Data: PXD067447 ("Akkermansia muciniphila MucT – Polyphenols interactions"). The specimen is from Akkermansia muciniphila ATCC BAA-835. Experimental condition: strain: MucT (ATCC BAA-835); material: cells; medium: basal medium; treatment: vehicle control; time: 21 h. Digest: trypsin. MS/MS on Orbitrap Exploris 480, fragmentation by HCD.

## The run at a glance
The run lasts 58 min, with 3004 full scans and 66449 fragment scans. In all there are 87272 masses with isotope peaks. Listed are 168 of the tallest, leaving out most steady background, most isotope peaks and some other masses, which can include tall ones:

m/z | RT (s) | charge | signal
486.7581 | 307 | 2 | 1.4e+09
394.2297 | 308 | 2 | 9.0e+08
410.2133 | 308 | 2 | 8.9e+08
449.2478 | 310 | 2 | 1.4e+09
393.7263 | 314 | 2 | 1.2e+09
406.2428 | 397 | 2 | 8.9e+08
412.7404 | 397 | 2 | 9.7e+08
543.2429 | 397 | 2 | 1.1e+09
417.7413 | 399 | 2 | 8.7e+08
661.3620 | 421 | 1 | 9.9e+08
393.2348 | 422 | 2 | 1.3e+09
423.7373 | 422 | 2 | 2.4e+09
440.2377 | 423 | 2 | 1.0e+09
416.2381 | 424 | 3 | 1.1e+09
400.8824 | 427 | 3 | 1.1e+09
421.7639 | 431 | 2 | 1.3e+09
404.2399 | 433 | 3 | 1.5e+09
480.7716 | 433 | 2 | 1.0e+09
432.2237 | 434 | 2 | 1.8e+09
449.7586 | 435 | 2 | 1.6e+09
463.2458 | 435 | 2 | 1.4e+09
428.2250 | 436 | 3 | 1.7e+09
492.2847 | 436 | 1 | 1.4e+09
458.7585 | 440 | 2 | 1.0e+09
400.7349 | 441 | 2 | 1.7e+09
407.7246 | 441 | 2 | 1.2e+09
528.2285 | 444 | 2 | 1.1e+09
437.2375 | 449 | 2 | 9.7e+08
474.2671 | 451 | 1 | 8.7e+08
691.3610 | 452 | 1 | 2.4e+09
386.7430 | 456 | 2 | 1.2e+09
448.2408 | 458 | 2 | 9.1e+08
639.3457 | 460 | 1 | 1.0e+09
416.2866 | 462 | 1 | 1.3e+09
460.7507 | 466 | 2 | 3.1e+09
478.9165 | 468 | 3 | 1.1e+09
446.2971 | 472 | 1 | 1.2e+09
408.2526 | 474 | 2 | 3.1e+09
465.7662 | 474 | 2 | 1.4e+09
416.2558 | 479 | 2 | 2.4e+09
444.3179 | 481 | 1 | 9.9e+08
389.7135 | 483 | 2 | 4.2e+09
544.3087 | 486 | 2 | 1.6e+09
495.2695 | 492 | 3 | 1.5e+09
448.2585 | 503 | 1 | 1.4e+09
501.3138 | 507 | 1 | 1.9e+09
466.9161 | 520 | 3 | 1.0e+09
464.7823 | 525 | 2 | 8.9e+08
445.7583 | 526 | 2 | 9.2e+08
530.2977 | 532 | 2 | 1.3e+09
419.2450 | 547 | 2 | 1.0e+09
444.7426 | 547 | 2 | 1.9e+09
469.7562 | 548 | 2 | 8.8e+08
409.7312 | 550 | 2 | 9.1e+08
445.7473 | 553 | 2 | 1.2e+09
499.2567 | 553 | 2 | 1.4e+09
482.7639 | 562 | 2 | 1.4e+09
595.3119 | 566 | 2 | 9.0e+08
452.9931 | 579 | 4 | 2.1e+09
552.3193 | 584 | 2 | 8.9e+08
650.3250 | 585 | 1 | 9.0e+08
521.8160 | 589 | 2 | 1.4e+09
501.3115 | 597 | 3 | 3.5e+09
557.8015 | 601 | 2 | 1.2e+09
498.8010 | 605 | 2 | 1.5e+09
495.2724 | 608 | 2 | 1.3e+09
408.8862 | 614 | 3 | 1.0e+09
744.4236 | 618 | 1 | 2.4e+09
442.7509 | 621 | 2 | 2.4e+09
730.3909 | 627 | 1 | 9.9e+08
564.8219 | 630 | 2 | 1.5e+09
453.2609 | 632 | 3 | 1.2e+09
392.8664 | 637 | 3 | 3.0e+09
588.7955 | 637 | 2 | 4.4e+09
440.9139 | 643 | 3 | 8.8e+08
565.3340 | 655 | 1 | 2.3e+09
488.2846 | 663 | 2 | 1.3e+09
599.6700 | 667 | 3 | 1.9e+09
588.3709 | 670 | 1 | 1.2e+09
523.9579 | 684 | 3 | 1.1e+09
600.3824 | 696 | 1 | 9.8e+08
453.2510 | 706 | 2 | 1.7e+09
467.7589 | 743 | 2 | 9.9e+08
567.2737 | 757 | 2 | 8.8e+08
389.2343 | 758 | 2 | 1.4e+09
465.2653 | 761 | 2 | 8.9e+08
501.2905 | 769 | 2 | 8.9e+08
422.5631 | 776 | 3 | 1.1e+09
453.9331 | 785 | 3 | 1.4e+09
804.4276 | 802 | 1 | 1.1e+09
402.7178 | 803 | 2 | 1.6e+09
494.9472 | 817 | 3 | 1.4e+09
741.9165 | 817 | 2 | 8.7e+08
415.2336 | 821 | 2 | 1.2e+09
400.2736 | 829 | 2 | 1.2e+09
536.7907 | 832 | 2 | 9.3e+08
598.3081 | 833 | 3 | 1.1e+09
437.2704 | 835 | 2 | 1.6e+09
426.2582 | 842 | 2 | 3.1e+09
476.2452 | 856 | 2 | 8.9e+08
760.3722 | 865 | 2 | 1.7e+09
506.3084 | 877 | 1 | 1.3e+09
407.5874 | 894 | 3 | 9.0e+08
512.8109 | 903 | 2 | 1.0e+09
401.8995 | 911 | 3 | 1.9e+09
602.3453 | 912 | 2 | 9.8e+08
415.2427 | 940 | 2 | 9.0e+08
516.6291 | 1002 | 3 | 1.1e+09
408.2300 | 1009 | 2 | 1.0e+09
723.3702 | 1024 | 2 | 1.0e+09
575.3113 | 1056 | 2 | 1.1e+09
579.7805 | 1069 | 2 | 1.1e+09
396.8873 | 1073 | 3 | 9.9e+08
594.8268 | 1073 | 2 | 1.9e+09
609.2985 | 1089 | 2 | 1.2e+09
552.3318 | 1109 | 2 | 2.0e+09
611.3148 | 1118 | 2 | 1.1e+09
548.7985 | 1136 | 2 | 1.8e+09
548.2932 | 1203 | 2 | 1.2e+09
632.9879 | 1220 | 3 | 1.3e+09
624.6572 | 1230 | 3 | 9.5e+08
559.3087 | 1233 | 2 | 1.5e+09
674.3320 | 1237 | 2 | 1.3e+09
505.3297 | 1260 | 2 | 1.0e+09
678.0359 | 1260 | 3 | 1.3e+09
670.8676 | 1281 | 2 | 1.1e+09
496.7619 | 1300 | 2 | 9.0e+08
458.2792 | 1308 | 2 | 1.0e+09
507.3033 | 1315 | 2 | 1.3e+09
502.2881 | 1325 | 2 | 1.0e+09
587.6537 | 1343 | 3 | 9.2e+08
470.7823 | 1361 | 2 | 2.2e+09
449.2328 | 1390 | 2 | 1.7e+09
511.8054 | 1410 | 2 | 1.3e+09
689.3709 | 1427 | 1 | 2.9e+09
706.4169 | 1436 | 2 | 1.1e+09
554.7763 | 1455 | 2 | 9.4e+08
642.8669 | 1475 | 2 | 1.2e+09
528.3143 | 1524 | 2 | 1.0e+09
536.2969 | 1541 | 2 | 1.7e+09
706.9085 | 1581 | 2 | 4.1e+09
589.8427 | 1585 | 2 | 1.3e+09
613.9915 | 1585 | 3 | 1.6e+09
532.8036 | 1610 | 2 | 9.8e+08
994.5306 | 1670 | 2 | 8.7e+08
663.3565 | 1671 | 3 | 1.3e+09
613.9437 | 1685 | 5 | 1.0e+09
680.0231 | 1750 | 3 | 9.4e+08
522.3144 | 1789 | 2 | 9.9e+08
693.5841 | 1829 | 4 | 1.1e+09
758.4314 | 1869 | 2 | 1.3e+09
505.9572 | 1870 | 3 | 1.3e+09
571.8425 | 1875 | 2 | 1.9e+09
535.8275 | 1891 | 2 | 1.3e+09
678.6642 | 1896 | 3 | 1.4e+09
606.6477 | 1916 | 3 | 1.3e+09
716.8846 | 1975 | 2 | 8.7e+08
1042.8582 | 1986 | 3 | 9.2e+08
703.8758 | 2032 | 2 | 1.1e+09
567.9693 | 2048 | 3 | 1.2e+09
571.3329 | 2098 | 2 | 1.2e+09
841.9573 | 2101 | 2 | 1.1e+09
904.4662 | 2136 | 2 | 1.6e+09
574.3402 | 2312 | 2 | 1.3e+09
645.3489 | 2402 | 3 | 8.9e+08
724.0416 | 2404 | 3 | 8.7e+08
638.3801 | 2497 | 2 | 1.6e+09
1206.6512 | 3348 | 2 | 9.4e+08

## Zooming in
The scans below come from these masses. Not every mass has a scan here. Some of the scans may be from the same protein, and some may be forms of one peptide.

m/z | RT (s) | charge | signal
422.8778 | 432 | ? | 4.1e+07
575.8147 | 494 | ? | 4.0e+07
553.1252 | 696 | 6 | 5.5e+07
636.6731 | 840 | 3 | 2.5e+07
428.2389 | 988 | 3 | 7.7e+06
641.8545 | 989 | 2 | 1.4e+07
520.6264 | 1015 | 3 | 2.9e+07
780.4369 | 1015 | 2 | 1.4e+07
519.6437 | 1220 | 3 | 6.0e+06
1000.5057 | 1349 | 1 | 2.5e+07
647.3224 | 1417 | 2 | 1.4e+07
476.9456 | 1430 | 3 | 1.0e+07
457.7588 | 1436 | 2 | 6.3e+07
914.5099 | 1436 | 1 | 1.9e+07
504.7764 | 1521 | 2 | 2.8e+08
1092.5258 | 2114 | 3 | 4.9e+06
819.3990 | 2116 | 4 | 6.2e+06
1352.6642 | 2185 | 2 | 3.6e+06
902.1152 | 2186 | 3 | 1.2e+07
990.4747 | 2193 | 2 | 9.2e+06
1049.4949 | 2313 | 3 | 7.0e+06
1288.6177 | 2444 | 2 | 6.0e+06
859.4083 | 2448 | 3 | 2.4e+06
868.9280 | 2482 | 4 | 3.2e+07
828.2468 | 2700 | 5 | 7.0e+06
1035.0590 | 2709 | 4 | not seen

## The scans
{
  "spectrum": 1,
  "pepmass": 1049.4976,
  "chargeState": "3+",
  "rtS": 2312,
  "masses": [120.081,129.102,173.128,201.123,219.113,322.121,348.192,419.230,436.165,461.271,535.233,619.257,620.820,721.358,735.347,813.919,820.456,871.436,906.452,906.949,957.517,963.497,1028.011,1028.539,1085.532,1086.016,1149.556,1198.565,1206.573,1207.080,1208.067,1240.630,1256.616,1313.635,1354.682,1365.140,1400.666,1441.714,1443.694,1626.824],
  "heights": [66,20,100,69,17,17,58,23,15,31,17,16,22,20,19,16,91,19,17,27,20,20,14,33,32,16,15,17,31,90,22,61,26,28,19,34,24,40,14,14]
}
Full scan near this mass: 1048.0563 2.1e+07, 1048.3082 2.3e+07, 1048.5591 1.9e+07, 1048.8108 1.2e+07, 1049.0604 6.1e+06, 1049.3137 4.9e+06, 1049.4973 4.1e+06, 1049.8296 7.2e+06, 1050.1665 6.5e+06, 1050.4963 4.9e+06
Peak identities:
173.128,a2
820.456,y7
201.123,b2
120.081,F immonium
1240.630,y11
348.192,b3
1441.714,y13
461.271,y4
1206.573,y22^2+
906.949,y17^2+ 13C
419.230,b4
620.820,y11^2+
957.517,y8
721.358,y13^2+
129.102,y1-H2O
1354.682,y12
735.347,b7
219.113,FA internal
322.121,FAC internal
906.452,y17^2+
619.257,b6-NH3
1149.556,y21^2+
436.165,FACN internal
Top candidate: SIFACNVNEDELADAISNPDAHPYVSQVK (90%)

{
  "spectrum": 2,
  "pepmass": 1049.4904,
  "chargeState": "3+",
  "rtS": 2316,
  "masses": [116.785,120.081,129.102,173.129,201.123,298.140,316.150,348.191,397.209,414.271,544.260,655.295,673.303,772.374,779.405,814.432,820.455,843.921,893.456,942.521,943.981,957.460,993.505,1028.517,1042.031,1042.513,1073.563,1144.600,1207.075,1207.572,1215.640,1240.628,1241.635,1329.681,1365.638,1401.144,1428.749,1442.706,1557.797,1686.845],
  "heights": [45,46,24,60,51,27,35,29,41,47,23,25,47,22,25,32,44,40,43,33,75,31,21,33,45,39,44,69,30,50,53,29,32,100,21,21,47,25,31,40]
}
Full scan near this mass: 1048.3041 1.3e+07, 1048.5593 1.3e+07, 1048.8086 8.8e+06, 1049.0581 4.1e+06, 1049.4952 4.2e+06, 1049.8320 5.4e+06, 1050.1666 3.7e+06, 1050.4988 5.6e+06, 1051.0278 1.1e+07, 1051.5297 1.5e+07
The same precursor as scan 1 and at about the same time. Recurring here: that scan's b2, b3, y7 and y11.
Peak identities:
173.129,a2
201.123,b2
120.081,F immonium
820.455,y7
1241.635,y11 13C
348.191,b3
1240.628,y11
129.102,y1-H2O
Top candidate: SIFACNVNEDELADAISNPDAHPYVSQVK (60%) / another sequence or form (40%)

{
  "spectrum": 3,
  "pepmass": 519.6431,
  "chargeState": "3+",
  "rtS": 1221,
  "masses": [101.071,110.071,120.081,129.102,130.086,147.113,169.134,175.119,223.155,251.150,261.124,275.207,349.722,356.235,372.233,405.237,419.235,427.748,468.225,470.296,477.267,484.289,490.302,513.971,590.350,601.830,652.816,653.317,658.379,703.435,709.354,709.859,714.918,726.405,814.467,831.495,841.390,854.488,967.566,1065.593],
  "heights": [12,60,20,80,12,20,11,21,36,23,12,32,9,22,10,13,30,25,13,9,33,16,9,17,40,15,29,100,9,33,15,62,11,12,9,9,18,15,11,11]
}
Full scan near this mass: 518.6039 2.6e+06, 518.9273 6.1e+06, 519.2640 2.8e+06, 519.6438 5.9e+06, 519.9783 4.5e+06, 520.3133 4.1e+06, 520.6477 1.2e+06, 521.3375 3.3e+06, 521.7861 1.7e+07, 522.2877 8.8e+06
Peak identities:
129.102,y1-H2O
110.071,H immonium
590.350,y5
223.155,LH-CO internal
703.435,y6
477.267,y4
275.207,y2
419.235,b7-NH3^2+
427.748,b7^2+
251.150,LH internal
147.113,y1
120.081,F immonium
513.971,parent-NH3^3+
484.289,b8^2+
854.488,b7
601.830,y10^2+
130.086,y1-NH3
101.071,Q immonium
714.918,y12^2+
169.134,b3-H2O^2+
1065.593,y9
967.566,b8
831.495,y7
814.467,y7-NH3
Top candidate: KLLHSFQLLSDKK (99%)

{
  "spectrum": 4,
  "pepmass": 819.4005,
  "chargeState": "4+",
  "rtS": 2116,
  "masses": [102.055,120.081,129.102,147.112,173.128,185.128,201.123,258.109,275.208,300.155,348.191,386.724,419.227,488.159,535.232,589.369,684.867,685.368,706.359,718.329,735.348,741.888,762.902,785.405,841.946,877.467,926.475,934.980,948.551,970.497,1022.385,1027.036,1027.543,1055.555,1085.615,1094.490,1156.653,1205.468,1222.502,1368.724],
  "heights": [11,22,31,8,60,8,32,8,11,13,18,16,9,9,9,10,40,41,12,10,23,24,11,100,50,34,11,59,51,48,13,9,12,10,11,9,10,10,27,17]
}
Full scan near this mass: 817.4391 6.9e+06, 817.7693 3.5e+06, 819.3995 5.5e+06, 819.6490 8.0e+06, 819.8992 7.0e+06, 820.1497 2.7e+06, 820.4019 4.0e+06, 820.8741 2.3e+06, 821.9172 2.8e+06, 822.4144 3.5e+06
Relative to scan 1, the neutral mass is about 128.10 Da heavier. Shared peaks include that scan's b2, b3, b4 and b7. Moved by the same mass, divided by the ion's charge: scan 1's y4 to 589.369 (y5 here), y7 to 948.551 (y8 here), y8 to 1085.615 (y9 here), y11 to 1368.724 (y12 here), y11^2+ to 684.867 (y12^2+ here).
Peak identities:
785.405,y14^2+
173.128,a2
934.980,y17^2+
948.551,y8
841.946,y15^2+
970.497,y18^2+
685.368,y12^2+ 13C
684.867,y12^2+
877.467,y16^2+
201.123,b2
129.102,y1-H2O
1222.502,b11
741.888,y13^2+
735.348,b7
120.081,F immonium
348.191,b3
1368.724,y12
300.155,LAD internal
1027.543,y19^2+ 13C
926.475,y17-NH3^2+
275.208,y2
1085.615,y9
102.055,E immonium
589.369,y5
718.329,b7-NH3
1205.468,b11-NH3
1156.653,y10
488.159,NEDE internal
1027.036,y19^2+
419.227,b4
185.128,LA internal
258.109,ADA internal
147.112,y1
Top candidate: SIFACNVNEDELADAISNPDAHPYVSQVKK (99%)

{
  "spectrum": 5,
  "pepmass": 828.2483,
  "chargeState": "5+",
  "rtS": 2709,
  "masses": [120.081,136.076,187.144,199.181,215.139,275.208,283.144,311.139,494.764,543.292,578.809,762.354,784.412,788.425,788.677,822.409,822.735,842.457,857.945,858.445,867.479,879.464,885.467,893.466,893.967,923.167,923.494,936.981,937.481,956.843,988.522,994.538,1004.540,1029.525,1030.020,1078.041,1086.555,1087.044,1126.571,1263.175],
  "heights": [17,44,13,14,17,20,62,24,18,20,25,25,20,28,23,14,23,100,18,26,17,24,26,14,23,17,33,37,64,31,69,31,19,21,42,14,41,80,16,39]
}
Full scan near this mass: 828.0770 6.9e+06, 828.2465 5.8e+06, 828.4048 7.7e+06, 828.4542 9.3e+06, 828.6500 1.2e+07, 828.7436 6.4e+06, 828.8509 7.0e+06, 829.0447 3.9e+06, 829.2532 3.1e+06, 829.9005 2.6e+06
Peak identities:
842.457,y21^3+
988.522,b9
1263.175,y21^2+
923.494,y23^3+ 13C
956.843,y24^3+
994.538,y25^3+
885.467,y22^3+
578.809,b11^2+
275.208,y2
543.292,b10^2+
494.764,b9^2+
923.167,y23^3+
120.081,F immonium
199.181,a2
Top candidate: LLPHLNEGNPALTLEPQLDDDERKLLHSFQLLSDKK (60%) / another sequence or form (40%)

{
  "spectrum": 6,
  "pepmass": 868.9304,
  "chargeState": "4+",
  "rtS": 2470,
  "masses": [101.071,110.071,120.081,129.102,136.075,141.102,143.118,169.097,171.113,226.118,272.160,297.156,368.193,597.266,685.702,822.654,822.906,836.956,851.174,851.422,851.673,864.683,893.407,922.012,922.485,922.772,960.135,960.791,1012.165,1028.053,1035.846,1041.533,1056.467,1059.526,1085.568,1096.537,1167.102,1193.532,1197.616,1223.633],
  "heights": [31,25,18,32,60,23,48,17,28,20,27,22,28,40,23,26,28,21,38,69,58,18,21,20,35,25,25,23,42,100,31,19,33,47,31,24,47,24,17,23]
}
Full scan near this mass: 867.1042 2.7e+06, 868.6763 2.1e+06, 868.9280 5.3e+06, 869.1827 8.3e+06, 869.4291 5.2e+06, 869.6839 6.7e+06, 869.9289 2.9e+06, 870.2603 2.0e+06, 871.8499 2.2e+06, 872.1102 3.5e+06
Peak identities:
851.422,y32^4+ 13C
136.075,Y immonium
851.673,y32^4+ 13C2
1059.526,y30^3+
1012.165,y28^3+
597.266,y11^2+
851.174,y32^4+
1056.467,y10
129.102,y1-H2O
1035.846,y29^3+
101.071,Q immonium
368.193,b4
110.071,H immonium
960.135,y26^3+
1193.532,y11
141.102,a2
297.156,b3
893.407,y9
1041.533,b20^2+
864.683,parent-NH3^4+
120.081,F immonium
169.097,b2
Top candidate: APQAAGVIHTDFERGFIAAEVVHYDDLVSCGGK (90%)

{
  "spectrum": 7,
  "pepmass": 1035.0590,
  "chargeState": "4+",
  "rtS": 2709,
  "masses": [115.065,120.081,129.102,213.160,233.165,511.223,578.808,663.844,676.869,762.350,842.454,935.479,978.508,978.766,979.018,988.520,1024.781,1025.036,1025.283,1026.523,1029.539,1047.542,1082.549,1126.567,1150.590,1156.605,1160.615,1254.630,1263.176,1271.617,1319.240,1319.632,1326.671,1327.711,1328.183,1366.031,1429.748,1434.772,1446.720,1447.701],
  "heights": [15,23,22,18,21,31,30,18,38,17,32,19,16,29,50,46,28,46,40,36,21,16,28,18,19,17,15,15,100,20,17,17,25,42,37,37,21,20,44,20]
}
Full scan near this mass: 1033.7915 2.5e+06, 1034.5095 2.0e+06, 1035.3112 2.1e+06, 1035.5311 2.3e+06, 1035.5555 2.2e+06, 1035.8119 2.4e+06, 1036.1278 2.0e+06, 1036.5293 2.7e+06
Peak identities:
1263.176,y21^2+
979.018,y34^4+ 13C2
1025.036,b19-NH3^2+
988.520,b9
1327.711,y22^2+
676.869,b13-H2O^2+
842.454,y21^3+
578.808,b11^2+
978.766,y34^4+ 13C
1082.549,b20-NH3^2+
120.081,F immonium
129.102,y1-H2O
1434.772,y24^2+
1150.590,y30^3+
1156.605,b11
978.508,y34^4+
Top candidate: LLPHLNEGNPALTLEPQLDDDERKLLHSFQLLSDKK (60%) / another sequence or form (40%)

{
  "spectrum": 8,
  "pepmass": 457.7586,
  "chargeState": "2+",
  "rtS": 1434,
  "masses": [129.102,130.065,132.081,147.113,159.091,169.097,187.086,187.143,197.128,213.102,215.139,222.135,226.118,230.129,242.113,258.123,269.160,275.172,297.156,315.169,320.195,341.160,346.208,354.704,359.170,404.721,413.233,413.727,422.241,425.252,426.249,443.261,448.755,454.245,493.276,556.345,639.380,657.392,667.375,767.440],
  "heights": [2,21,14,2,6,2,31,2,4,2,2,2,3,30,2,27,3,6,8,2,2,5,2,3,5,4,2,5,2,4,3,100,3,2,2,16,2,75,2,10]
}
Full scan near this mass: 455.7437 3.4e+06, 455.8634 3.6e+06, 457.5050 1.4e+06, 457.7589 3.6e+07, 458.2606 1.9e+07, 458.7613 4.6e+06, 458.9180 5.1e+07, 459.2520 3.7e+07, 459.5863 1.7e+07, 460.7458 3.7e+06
Peak identities:
443.261,y5
657.392,y7
230.129,a2
258.123,b2
556.345,y6
297.156,PAGA internal
275.172,y3
159.091,W immonium
413.727,y8-NH3^2+
341.160,b3-H2O
359.170,b3
197.128,TI-H2O internal
448.755,parent-H2O^2+
226.118,PAG internal
187.143,TI-CO internal
129.102,y1-H2O
222.135,y5^2+
346.208,y4
147.113,y1
422.241,y8^2+
215.139,TI internal
639.380,y7-H2O
320.195,y7-H2O^2+
413.233,y8-H2O^2+
169.097,PA internal
454.245,b4-H2O
Top candidate: AWTIPAGAK (99%)

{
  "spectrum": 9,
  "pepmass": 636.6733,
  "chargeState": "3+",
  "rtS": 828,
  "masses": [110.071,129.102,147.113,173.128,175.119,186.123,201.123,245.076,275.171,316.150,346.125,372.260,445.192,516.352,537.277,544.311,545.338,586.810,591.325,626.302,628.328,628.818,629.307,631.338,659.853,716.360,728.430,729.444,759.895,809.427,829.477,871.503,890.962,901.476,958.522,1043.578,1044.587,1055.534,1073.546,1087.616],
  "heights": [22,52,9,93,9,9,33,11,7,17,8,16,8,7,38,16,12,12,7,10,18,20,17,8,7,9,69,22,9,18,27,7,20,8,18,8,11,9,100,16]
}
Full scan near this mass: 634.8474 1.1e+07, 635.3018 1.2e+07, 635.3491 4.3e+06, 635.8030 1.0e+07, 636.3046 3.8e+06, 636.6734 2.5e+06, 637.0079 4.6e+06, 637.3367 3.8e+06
Peak identities:
110.071,H immonium
545.338,y5
1044.587,y10 13C
175.119,y1
1043.578,y10
591.325,b5
Top candidate: KYVAEHHNAEAIVISAR (90%)

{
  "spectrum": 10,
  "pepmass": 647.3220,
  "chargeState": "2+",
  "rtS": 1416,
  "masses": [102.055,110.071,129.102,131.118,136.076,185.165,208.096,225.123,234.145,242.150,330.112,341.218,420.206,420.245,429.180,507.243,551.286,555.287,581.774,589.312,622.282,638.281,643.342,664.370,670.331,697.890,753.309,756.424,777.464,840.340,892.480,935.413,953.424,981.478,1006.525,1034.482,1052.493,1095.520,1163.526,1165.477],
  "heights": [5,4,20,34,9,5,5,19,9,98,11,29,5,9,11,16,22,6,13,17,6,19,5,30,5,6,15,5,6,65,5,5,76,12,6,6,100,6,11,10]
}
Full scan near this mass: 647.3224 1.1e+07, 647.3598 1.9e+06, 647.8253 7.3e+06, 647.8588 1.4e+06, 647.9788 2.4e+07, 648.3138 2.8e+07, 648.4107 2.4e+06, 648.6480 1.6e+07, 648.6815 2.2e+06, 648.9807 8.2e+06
Peak identities:
1052.493,y10
242.150,b2
953.424,y9
840.340,y8
341.218,b3
129.102,y1-H2O
225.123,b2-NH3
638.281,y6
507.243,y5
753.309,y7
581.774,y11-H2O^2+
1163.526,y11-NH3
1034.482,y10-H2O
102.055,E immonium
935.413,y9-H2O
420.206,y4
Top candidate: LQVLSDMSGSEK (99%)
Another precursor seems to contribute: YKNTDQGENDIIMSVSK [z=3] - y2 234.145, y4 420.245, y5 551.286, b5 622.282, y6 664.370, y8 892.480, y9 1006.525, b10 1165.477

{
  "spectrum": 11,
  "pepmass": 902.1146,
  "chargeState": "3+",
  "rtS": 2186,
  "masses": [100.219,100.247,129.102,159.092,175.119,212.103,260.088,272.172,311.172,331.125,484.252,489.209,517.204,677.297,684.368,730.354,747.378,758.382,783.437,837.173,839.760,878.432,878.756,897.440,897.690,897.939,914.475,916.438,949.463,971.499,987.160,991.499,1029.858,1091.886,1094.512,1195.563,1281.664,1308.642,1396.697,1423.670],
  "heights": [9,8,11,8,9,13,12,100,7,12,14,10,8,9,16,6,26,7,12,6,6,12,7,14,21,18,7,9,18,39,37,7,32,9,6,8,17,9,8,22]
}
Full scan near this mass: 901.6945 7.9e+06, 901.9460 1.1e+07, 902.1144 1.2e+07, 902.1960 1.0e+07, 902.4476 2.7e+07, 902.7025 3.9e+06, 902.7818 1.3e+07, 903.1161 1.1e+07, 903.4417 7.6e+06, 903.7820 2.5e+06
Peak identities:
272.172,y2
971.499,y9
747.378,b7
1423.670,b13
1281.664,y12
684.368,y6
484.252,y4
212.103,PN internal
783.437,y7
677.297,PFCTID internal
1308.642,b12
175.119,y1
1195.563,b11
1396.697,y13
311.172,b3-NH3
991.499,b9
914.475,y8
1094.512,b10
730.354,b7-NH3
Top candidate: KAQAANYPFCTIDPNVGMVTVPDPR (99%)

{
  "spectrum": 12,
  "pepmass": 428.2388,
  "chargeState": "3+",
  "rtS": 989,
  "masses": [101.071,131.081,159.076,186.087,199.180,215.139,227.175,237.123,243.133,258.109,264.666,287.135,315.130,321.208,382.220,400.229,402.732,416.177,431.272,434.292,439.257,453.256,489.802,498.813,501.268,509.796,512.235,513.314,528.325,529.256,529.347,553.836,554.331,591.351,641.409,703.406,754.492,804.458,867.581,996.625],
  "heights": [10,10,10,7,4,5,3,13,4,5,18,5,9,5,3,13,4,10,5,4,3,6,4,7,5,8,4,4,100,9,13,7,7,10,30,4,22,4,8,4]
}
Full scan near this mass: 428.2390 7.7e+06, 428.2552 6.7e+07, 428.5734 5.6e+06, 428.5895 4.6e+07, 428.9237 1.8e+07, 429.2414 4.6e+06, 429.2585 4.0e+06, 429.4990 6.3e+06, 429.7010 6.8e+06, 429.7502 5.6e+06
Peak identities:
237.123,a2
509.796,y9^2+
453.256,y8^2+
402.732,y7^2+
703.406,y6
804.458,y7
Top candidate: TYLTTGIKETR (90%)
Another precursor seems to contribute: TGQEIILPQRK [z=3] - b2 159.076, b3 287.135, b4 416.177, y3 431.272, y4 528.325, y5 641.409, y6 754.492, y7 867.581, y8 996.625

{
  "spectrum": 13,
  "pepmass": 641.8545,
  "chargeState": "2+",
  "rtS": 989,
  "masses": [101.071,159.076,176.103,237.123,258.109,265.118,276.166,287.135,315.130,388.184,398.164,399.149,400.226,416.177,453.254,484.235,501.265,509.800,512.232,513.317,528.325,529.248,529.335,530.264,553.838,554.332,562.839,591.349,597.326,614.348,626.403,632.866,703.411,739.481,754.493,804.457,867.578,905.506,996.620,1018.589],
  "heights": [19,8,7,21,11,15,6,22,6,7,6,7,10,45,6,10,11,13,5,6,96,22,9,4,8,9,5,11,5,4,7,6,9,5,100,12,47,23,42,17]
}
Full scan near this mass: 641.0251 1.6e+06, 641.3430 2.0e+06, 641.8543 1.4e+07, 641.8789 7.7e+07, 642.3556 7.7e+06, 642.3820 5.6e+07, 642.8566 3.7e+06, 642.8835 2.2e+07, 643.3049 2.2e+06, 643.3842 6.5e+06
Same neutral mass as scan 12, at another charge and at about the same time. Recurring here: that scan's y6, y7, y8^2+ and y9^2+.
Peak identities:
905.506,y8
237.123,a2
1018.589,y9
265.118,b2
509.800,y9^2+
804.457,y7
703.411,y6
388.184,y3-NH3
453.254,y8^2+
276.166,y2
Top candidate: TYLTTGIKETR (99%)
Another precursor seems to contribute: TGQEIILPQRK [z=2] - b2 159.076, b3 287.135, b4 416.177, y4 528.325, y6 754.493, y7 867.578, y8 996.620

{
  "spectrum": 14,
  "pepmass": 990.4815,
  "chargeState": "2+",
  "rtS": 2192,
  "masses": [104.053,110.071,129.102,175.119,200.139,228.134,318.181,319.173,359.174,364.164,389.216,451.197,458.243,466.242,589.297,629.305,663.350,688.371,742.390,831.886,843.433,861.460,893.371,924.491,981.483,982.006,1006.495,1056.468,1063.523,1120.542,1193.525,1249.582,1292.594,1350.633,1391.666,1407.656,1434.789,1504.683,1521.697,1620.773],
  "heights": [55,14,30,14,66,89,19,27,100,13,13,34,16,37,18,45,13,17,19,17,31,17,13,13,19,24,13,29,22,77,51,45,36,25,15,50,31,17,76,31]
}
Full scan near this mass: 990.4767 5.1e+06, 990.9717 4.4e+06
Peak identities:
1193.525,y11
1292.594,y12
451.197,y5
129.102,y1-H2O
1056.468,y10
318.181,b3
981.483,parent-H2O^2+
589.297,b6
688.371,b7
831.886,y16^2+
1391.666,y13
110.071,H immonium
364.164,y4
924.491,b9
389.216,b4
663.350,y7
Top candidate: GFIAAEVVHYDDLVSCGGK (99%)
Another precursor seems to contribute: NLMVNGTEGGYTLYFGSR [z=2] - y1 175.119, b2 228.134, y3 319.173, b3 359.174, b4 458.243, y4 466.242, b6 629.305, y6 742.390, y7 843.433, y8 1006.495, y9 1063.523, y10 1120.542, y11 1249.582, b13 1350.633, y13 1407.656, y14 1521.697, y15 1620.773

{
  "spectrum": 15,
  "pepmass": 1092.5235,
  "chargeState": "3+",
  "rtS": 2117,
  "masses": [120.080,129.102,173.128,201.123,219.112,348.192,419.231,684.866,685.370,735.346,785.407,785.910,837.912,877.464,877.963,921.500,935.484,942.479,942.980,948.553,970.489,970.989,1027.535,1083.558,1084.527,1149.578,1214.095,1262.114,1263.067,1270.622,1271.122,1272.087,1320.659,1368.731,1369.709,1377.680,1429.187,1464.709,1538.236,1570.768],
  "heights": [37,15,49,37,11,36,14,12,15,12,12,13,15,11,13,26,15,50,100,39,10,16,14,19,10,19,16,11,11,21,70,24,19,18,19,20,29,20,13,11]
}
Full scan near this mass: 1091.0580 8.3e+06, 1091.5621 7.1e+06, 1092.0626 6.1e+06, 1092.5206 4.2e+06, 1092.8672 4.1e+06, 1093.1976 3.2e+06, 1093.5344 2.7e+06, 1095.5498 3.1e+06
Relative to scan 4, the neutral mass is about 0.98 Da heavier. The peaks in common include that scan's b2, b3, b4, b7, y8, y12 and y12^2+. Moved by the same mass, divided by the ion's charge: that scan's y14^2+ to 785.910, y16^2+ to 877.963, y17^2+ to 935.484, y18^2+ to 970.989, y19^2+ to 1027.535.
Peak identities:
1271.122,y23^2+
173.128,a2
948.553,y8
201.123,b2
120.080,F immonium
348.192,b3
1429.187,y26^2+
1464.709,y27^2+
1377.680,y25^2+
1149.578,y21^2+
1320.659,y24^2+
1083.558,y20-NH3^2+
1368.731,y12
970.989,y18^2+
1214.095,y22^2+
129.102,y1-H2O
935.484,y17^2+
685.370,y12^2+ 13C
1027.535,y19^2+
419.231,b4
785.910,y14^2+
877.963,y16^2+
1538.236,y28^2+
684.866,y12^2+
735.346,b7
1262.114,y23-H2O^2+
1570.768,y14
219.112,FA internal
Top candidate: SIFACNVNEDELADAISN[Deamidated]PDAHPYVSQVKK (90%)

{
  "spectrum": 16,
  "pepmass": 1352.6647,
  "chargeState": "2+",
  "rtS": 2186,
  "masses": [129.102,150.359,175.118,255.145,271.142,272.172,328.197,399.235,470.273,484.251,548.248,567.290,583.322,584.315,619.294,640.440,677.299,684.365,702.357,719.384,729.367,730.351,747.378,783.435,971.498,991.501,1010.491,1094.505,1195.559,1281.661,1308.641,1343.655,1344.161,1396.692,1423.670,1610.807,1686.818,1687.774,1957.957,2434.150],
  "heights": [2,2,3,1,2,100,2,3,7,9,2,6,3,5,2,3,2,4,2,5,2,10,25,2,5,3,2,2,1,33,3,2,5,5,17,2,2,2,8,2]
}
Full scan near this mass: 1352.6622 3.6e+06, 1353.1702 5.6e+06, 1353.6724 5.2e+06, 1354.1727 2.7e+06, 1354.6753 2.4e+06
The same neutral mass as scan 11, at another charge and at about the same time. The peaks in common include that scan's y1, y2, y4, y6, y7, y9, y12 and y13.
Peak identities:
272.172,y2
1281.661,y12
747.378,b7
1423.670,b13
730.351,b7-NH3
484.251,y4
1957.957,y18
470.273,b5
567.290,b6-NH3
1344.161,parent-NH3^2+
584.315,b6
719.384,a7
1396.692,y13
971.498,y9
684.365,y6
399.235,b4
175.118,y1
1308.641,b12
991.501,b9
583.322,y5
783.435,y7
677.299,PFCTID internal
1094.505,b10
328.197,b3
1343.655,parent-H2O^2+
1610.807,y15
729.367,b7-H2O
271.142,AQA internal
1195.559,b11
255.145,y2-NH3
Top candidate: KAQAANYPFCTIDPNVGMVTVPDPR (99%)

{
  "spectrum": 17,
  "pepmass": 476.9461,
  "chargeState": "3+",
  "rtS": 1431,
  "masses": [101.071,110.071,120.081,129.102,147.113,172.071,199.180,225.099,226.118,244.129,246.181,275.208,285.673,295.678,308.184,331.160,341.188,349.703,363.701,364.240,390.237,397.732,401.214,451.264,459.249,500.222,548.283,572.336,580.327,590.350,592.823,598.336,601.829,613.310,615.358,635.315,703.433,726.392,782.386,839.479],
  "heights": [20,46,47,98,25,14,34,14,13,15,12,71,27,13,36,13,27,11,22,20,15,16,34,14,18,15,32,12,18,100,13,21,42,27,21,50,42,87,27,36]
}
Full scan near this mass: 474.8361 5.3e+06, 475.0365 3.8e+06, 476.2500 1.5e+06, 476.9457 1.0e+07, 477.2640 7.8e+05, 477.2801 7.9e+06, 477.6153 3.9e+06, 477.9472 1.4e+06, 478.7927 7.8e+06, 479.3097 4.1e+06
Relative to scan 3, the neutral mass is about 128.09 Da lighter. Shared peaks include scan 3's y1, y2, y5, y6 and y10^2+. Moved by the same mass, divided by the ion's charge: scan 3's b7 to 726.392 (b6 here), b7^2+ to 363.701 (b6^2+ here), b8 to 839.479 (b7 here).
Peak identities:
590.350,y5
129.102,y1-H2O
726.392,b6
275.208,y2
120.081,F immonium
110.071,H immonium
703.433,y6
601.829,y10^2+
839.479,b7
199.180,a2
147.113,y1
363.701,b6^2+
598.336,b5
101.071,Q immonium
364.240,b3
580.327,b5-H2O
500.222,HSFQ internal
390.237,y3
244.129,DK internal
225.099,HS internal
451.264,b4
295.678,y5^2+
592.823,y10-H2O^2+
331.160,SDK internal
572.336,y5-H2O
Top candidate: LLHSFQLLSDKK (99%)

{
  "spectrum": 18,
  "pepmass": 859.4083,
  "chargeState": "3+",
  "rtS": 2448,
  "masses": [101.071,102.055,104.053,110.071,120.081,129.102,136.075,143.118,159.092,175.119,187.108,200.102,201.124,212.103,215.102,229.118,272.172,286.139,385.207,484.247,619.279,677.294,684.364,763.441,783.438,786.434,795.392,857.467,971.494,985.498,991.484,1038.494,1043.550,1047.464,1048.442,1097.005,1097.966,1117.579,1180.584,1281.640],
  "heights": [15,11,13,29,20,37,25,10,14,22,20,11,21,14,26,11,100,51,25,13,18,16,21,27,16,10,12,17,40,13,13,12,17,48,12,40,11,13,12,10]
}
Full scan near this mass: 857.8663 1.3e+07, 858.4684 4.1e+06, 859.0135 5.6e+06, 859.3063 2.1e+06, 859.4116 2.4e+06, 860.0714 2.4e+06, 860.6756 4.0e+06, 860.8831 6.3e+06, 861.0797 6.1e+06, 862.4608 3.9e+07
Relative to scan 16, the neutral mass is about 128.11 Da lighter. The peaks in common include scan 16's y1, y2, y4, y6, y7, y9 and y12. Shifted by that mass: that scan's b7 to 619.279 (b6 here).
Peak identities:
272.172,y2
971.494,y9
136.075,Y immonium
175.119,y1
684.364,y6
120.081,F immonium
619.279,b6
677.294,PFCTID internal
783.438,y7
101.071,Q immonium
484.247,y4
104.053,M immonium
200.102,b2
1281.640,y12
Top candidate: AQAANYPFCTIDPNVGMVTVPDPR (90%)

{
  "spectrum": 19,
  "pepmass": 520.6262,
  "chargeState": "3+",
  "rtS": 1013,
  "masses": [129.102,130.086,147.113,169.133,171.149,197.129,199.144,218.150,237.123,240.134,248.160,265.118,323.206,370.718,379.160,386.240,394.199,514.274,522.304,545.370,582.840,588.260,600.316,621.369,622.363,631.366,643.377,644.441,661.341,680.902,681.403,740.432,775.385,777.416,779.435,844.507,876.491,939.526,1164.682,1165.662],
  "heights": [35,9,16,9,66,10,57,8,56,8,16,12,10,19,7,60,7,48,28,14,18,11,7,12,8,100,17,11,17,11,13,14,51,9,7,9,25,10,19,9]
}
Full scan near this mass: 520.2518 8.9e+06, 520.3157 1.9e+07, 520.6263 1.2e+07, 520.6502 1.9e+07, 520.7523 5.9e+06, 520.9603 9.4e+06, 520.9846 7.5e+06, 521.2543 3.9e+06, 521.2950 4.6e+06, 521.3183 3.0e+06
Peak identities:
129.102,y1-H2O
147.113,y1
248.160,y2
545.370,y5
644.441,y6
588.260,b6
130.086,y1-NH3
844.507,y8
600.316,b12^2+
394.199,b8^2+
Top candidate: SGDKEAKAEVALITK (90%)
Another precursor seems to contribute: VVVPPKGAAPSAVPAAK [z=3] - b2 199.144, y2 218.150, y4 386.240, y7 643.377, y8 740.432, y11 939.526

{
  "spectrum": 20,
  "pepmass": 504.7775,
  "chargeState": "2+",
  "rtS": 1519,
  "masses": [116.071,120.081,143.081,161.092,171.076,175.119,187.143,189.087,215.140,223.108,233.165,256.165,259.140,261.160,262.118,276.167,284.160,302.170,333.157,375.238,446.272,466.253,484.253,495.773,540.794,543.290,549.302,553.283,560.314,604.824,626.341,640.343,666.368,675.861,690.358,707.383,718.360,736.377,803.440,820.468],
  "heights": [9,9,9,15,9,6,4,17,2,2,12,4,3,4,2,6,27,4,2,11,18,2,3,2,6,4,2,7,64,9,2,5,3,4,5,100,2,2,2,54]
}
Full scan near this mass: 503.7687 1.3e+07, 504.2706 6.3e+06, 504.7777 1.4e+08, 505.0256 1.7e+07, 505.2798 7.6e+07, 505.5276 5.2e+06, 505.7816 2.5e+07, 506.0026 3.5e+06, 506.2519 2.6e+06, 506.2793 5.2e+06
Peak identities:
707.383,y6
560.314,y5
820.468,y7
284.160,b3-H2O
446.272,y4
189.087,b2
161.092,a2
233.165,LF-CO internal
375.238,y3
120.081,F immonium
171.076,b2-H2O
276.167,y2
175.119,y1
690.358,y6-NH3
187.143,TL-CO internal
302.170,b3
543.290,y5-NH3
261.160,LF internal
259.140,y2-NH3
262.118,FN internal
333.157,FNA internal
495.773,parent-H2O^2+
803.440,y7-NH3
215.140,TL internal
Top candidate: STLFNAVTR (99%)

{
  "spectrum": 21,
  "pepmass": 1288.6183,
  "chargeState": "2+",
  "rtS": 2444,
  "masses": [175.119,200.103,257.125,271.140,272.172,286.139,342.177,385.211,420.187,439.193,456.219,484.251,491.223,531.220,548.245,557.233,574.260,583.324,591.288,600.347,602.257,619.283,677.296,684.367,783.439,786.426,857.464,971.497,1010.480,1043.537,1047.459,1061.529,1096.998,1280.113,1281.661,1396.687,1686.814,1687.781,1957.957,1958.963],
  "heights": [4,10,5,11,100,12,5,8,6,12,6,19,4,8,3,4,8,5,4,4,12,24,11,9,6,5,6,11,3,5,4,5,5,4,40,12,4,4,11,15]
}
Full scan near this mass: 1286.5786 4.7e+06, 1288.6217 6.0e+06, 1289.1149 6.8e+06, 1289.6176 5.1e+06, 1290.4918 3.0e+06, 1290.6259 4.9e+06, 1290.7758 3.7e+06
Same neutral mass as scan 18, at another charge and at about the same time. Recurring here: that scan's b6, y1, y2, y4, y6, y7, y9 and y12.
Peak identities:
272.172,y2
1281.661,y12
619.283,b6
484.251,y4
1958.963,y18 13C
602.257,b6-NH3
1396.687,y13
439.193,b5-NH3
677.296,PFCTID internal
971.497,y9
271.140,b3
1957.957,y18
200.103,b2
684.367,y6
783.439,y7
456.219,b5
420.187,AANY internal
257.125,AAN internal
583.324,y5
342.177,b4
1280.113,parent-NH3^2+
591.288,a6
175.119,y1
Top candidate: AQAANYPFCTIDPNVGMVTVPDPR (99%)
Another precursor seems to contribute: DVAVVGCSTDSEFSHWAWINTPR [z=2] - b3 286.139, b4 385.211, y5 600.347, y6 786.426, y7 857.464, y8 1043.537

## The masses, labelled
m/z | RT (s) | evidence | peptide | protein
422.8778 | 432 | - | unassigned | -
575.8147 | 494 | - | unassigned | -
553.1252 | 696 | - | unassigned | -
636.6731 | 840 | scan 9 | KYVAEHHNAEAIVISAR | ychF
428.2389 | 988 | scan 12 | TYLTTGIKETR | ychF
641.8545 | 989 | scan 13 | TYLTTGIKETR | ychF
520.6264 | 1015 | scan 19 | SGDKEAKAEVALITK | ychF
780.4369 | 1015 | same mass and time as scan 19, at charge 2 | SGDKEAKAEVALITK | ychF
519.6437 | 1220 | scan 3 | KLLHSFQLLSDKK | ychF
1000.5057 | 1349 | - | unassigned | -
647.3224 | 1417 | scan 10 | LQVLSDMSGSEK | ychF
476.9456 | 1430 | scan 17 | LLHSFQLLSDKK | ychF
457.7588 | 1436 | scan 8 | AWTIPAGAK | ychF
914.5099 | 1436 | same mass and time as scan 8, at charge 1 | AWTIPAGAK | ychF
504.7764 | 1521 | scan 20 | STLFNAVTR | ychF
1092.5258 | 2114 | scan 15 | SIFACNVNEDELADAISN[Deamidated]PDAHPYVSQVKK | ychF
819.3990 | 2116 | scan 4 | SIFACNVNEDELADAISNPDAHPYVSQVKK | ychF
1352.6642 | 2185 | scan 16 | KAQAANYPFCTIDPNVGMVTVPDPR | ychF
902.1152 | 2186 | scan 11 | KAQAANYPFCTIDPNVGMVTVPDPR | ychF
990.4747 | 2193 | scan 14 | GFIAAEVVHYDDLVSCGGK | ychF
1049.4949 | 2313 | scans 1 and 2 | SIFACNVNEDELADAISNPDAHPYVSQVK | ychF
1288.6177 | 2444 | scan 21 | AQAANYPFCTIDPNVGMVTVPDPR | ychF
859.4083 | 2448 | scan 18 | AQAANYPFCTIDPNVGMVTVPDPR | ychF
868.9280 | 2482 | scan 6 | APQAAGVIHTDFERGFIAAEVVHYDDLVSCGGK | ychF
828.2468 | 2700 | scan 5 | LLPHLNEGNPALTLEPQLDDDERKLLHSFQLLSDKK (uncertain) | ychF, if the peptide is right
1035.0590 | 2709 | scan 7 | LLPHLNEGNPALTLEPQLDDDERKLLHSFQLLSDKK (uncertain) | ychF, if the peptide is right

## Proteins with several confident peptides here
- Scans 1, 3, 4, 6, 8, 9, 10, 11, 12, 13, 14, 15, 16, 17, 18, 19, 20 and 21: 14 peptides of Ribosome-binding ATPase YchF (ychF, B2UNH1). These scans cover residues 15-23, 26-62, 153-167, 191-249 and 291-343 of its 373 residues. Scans 2, 5 and 7 may belong here too.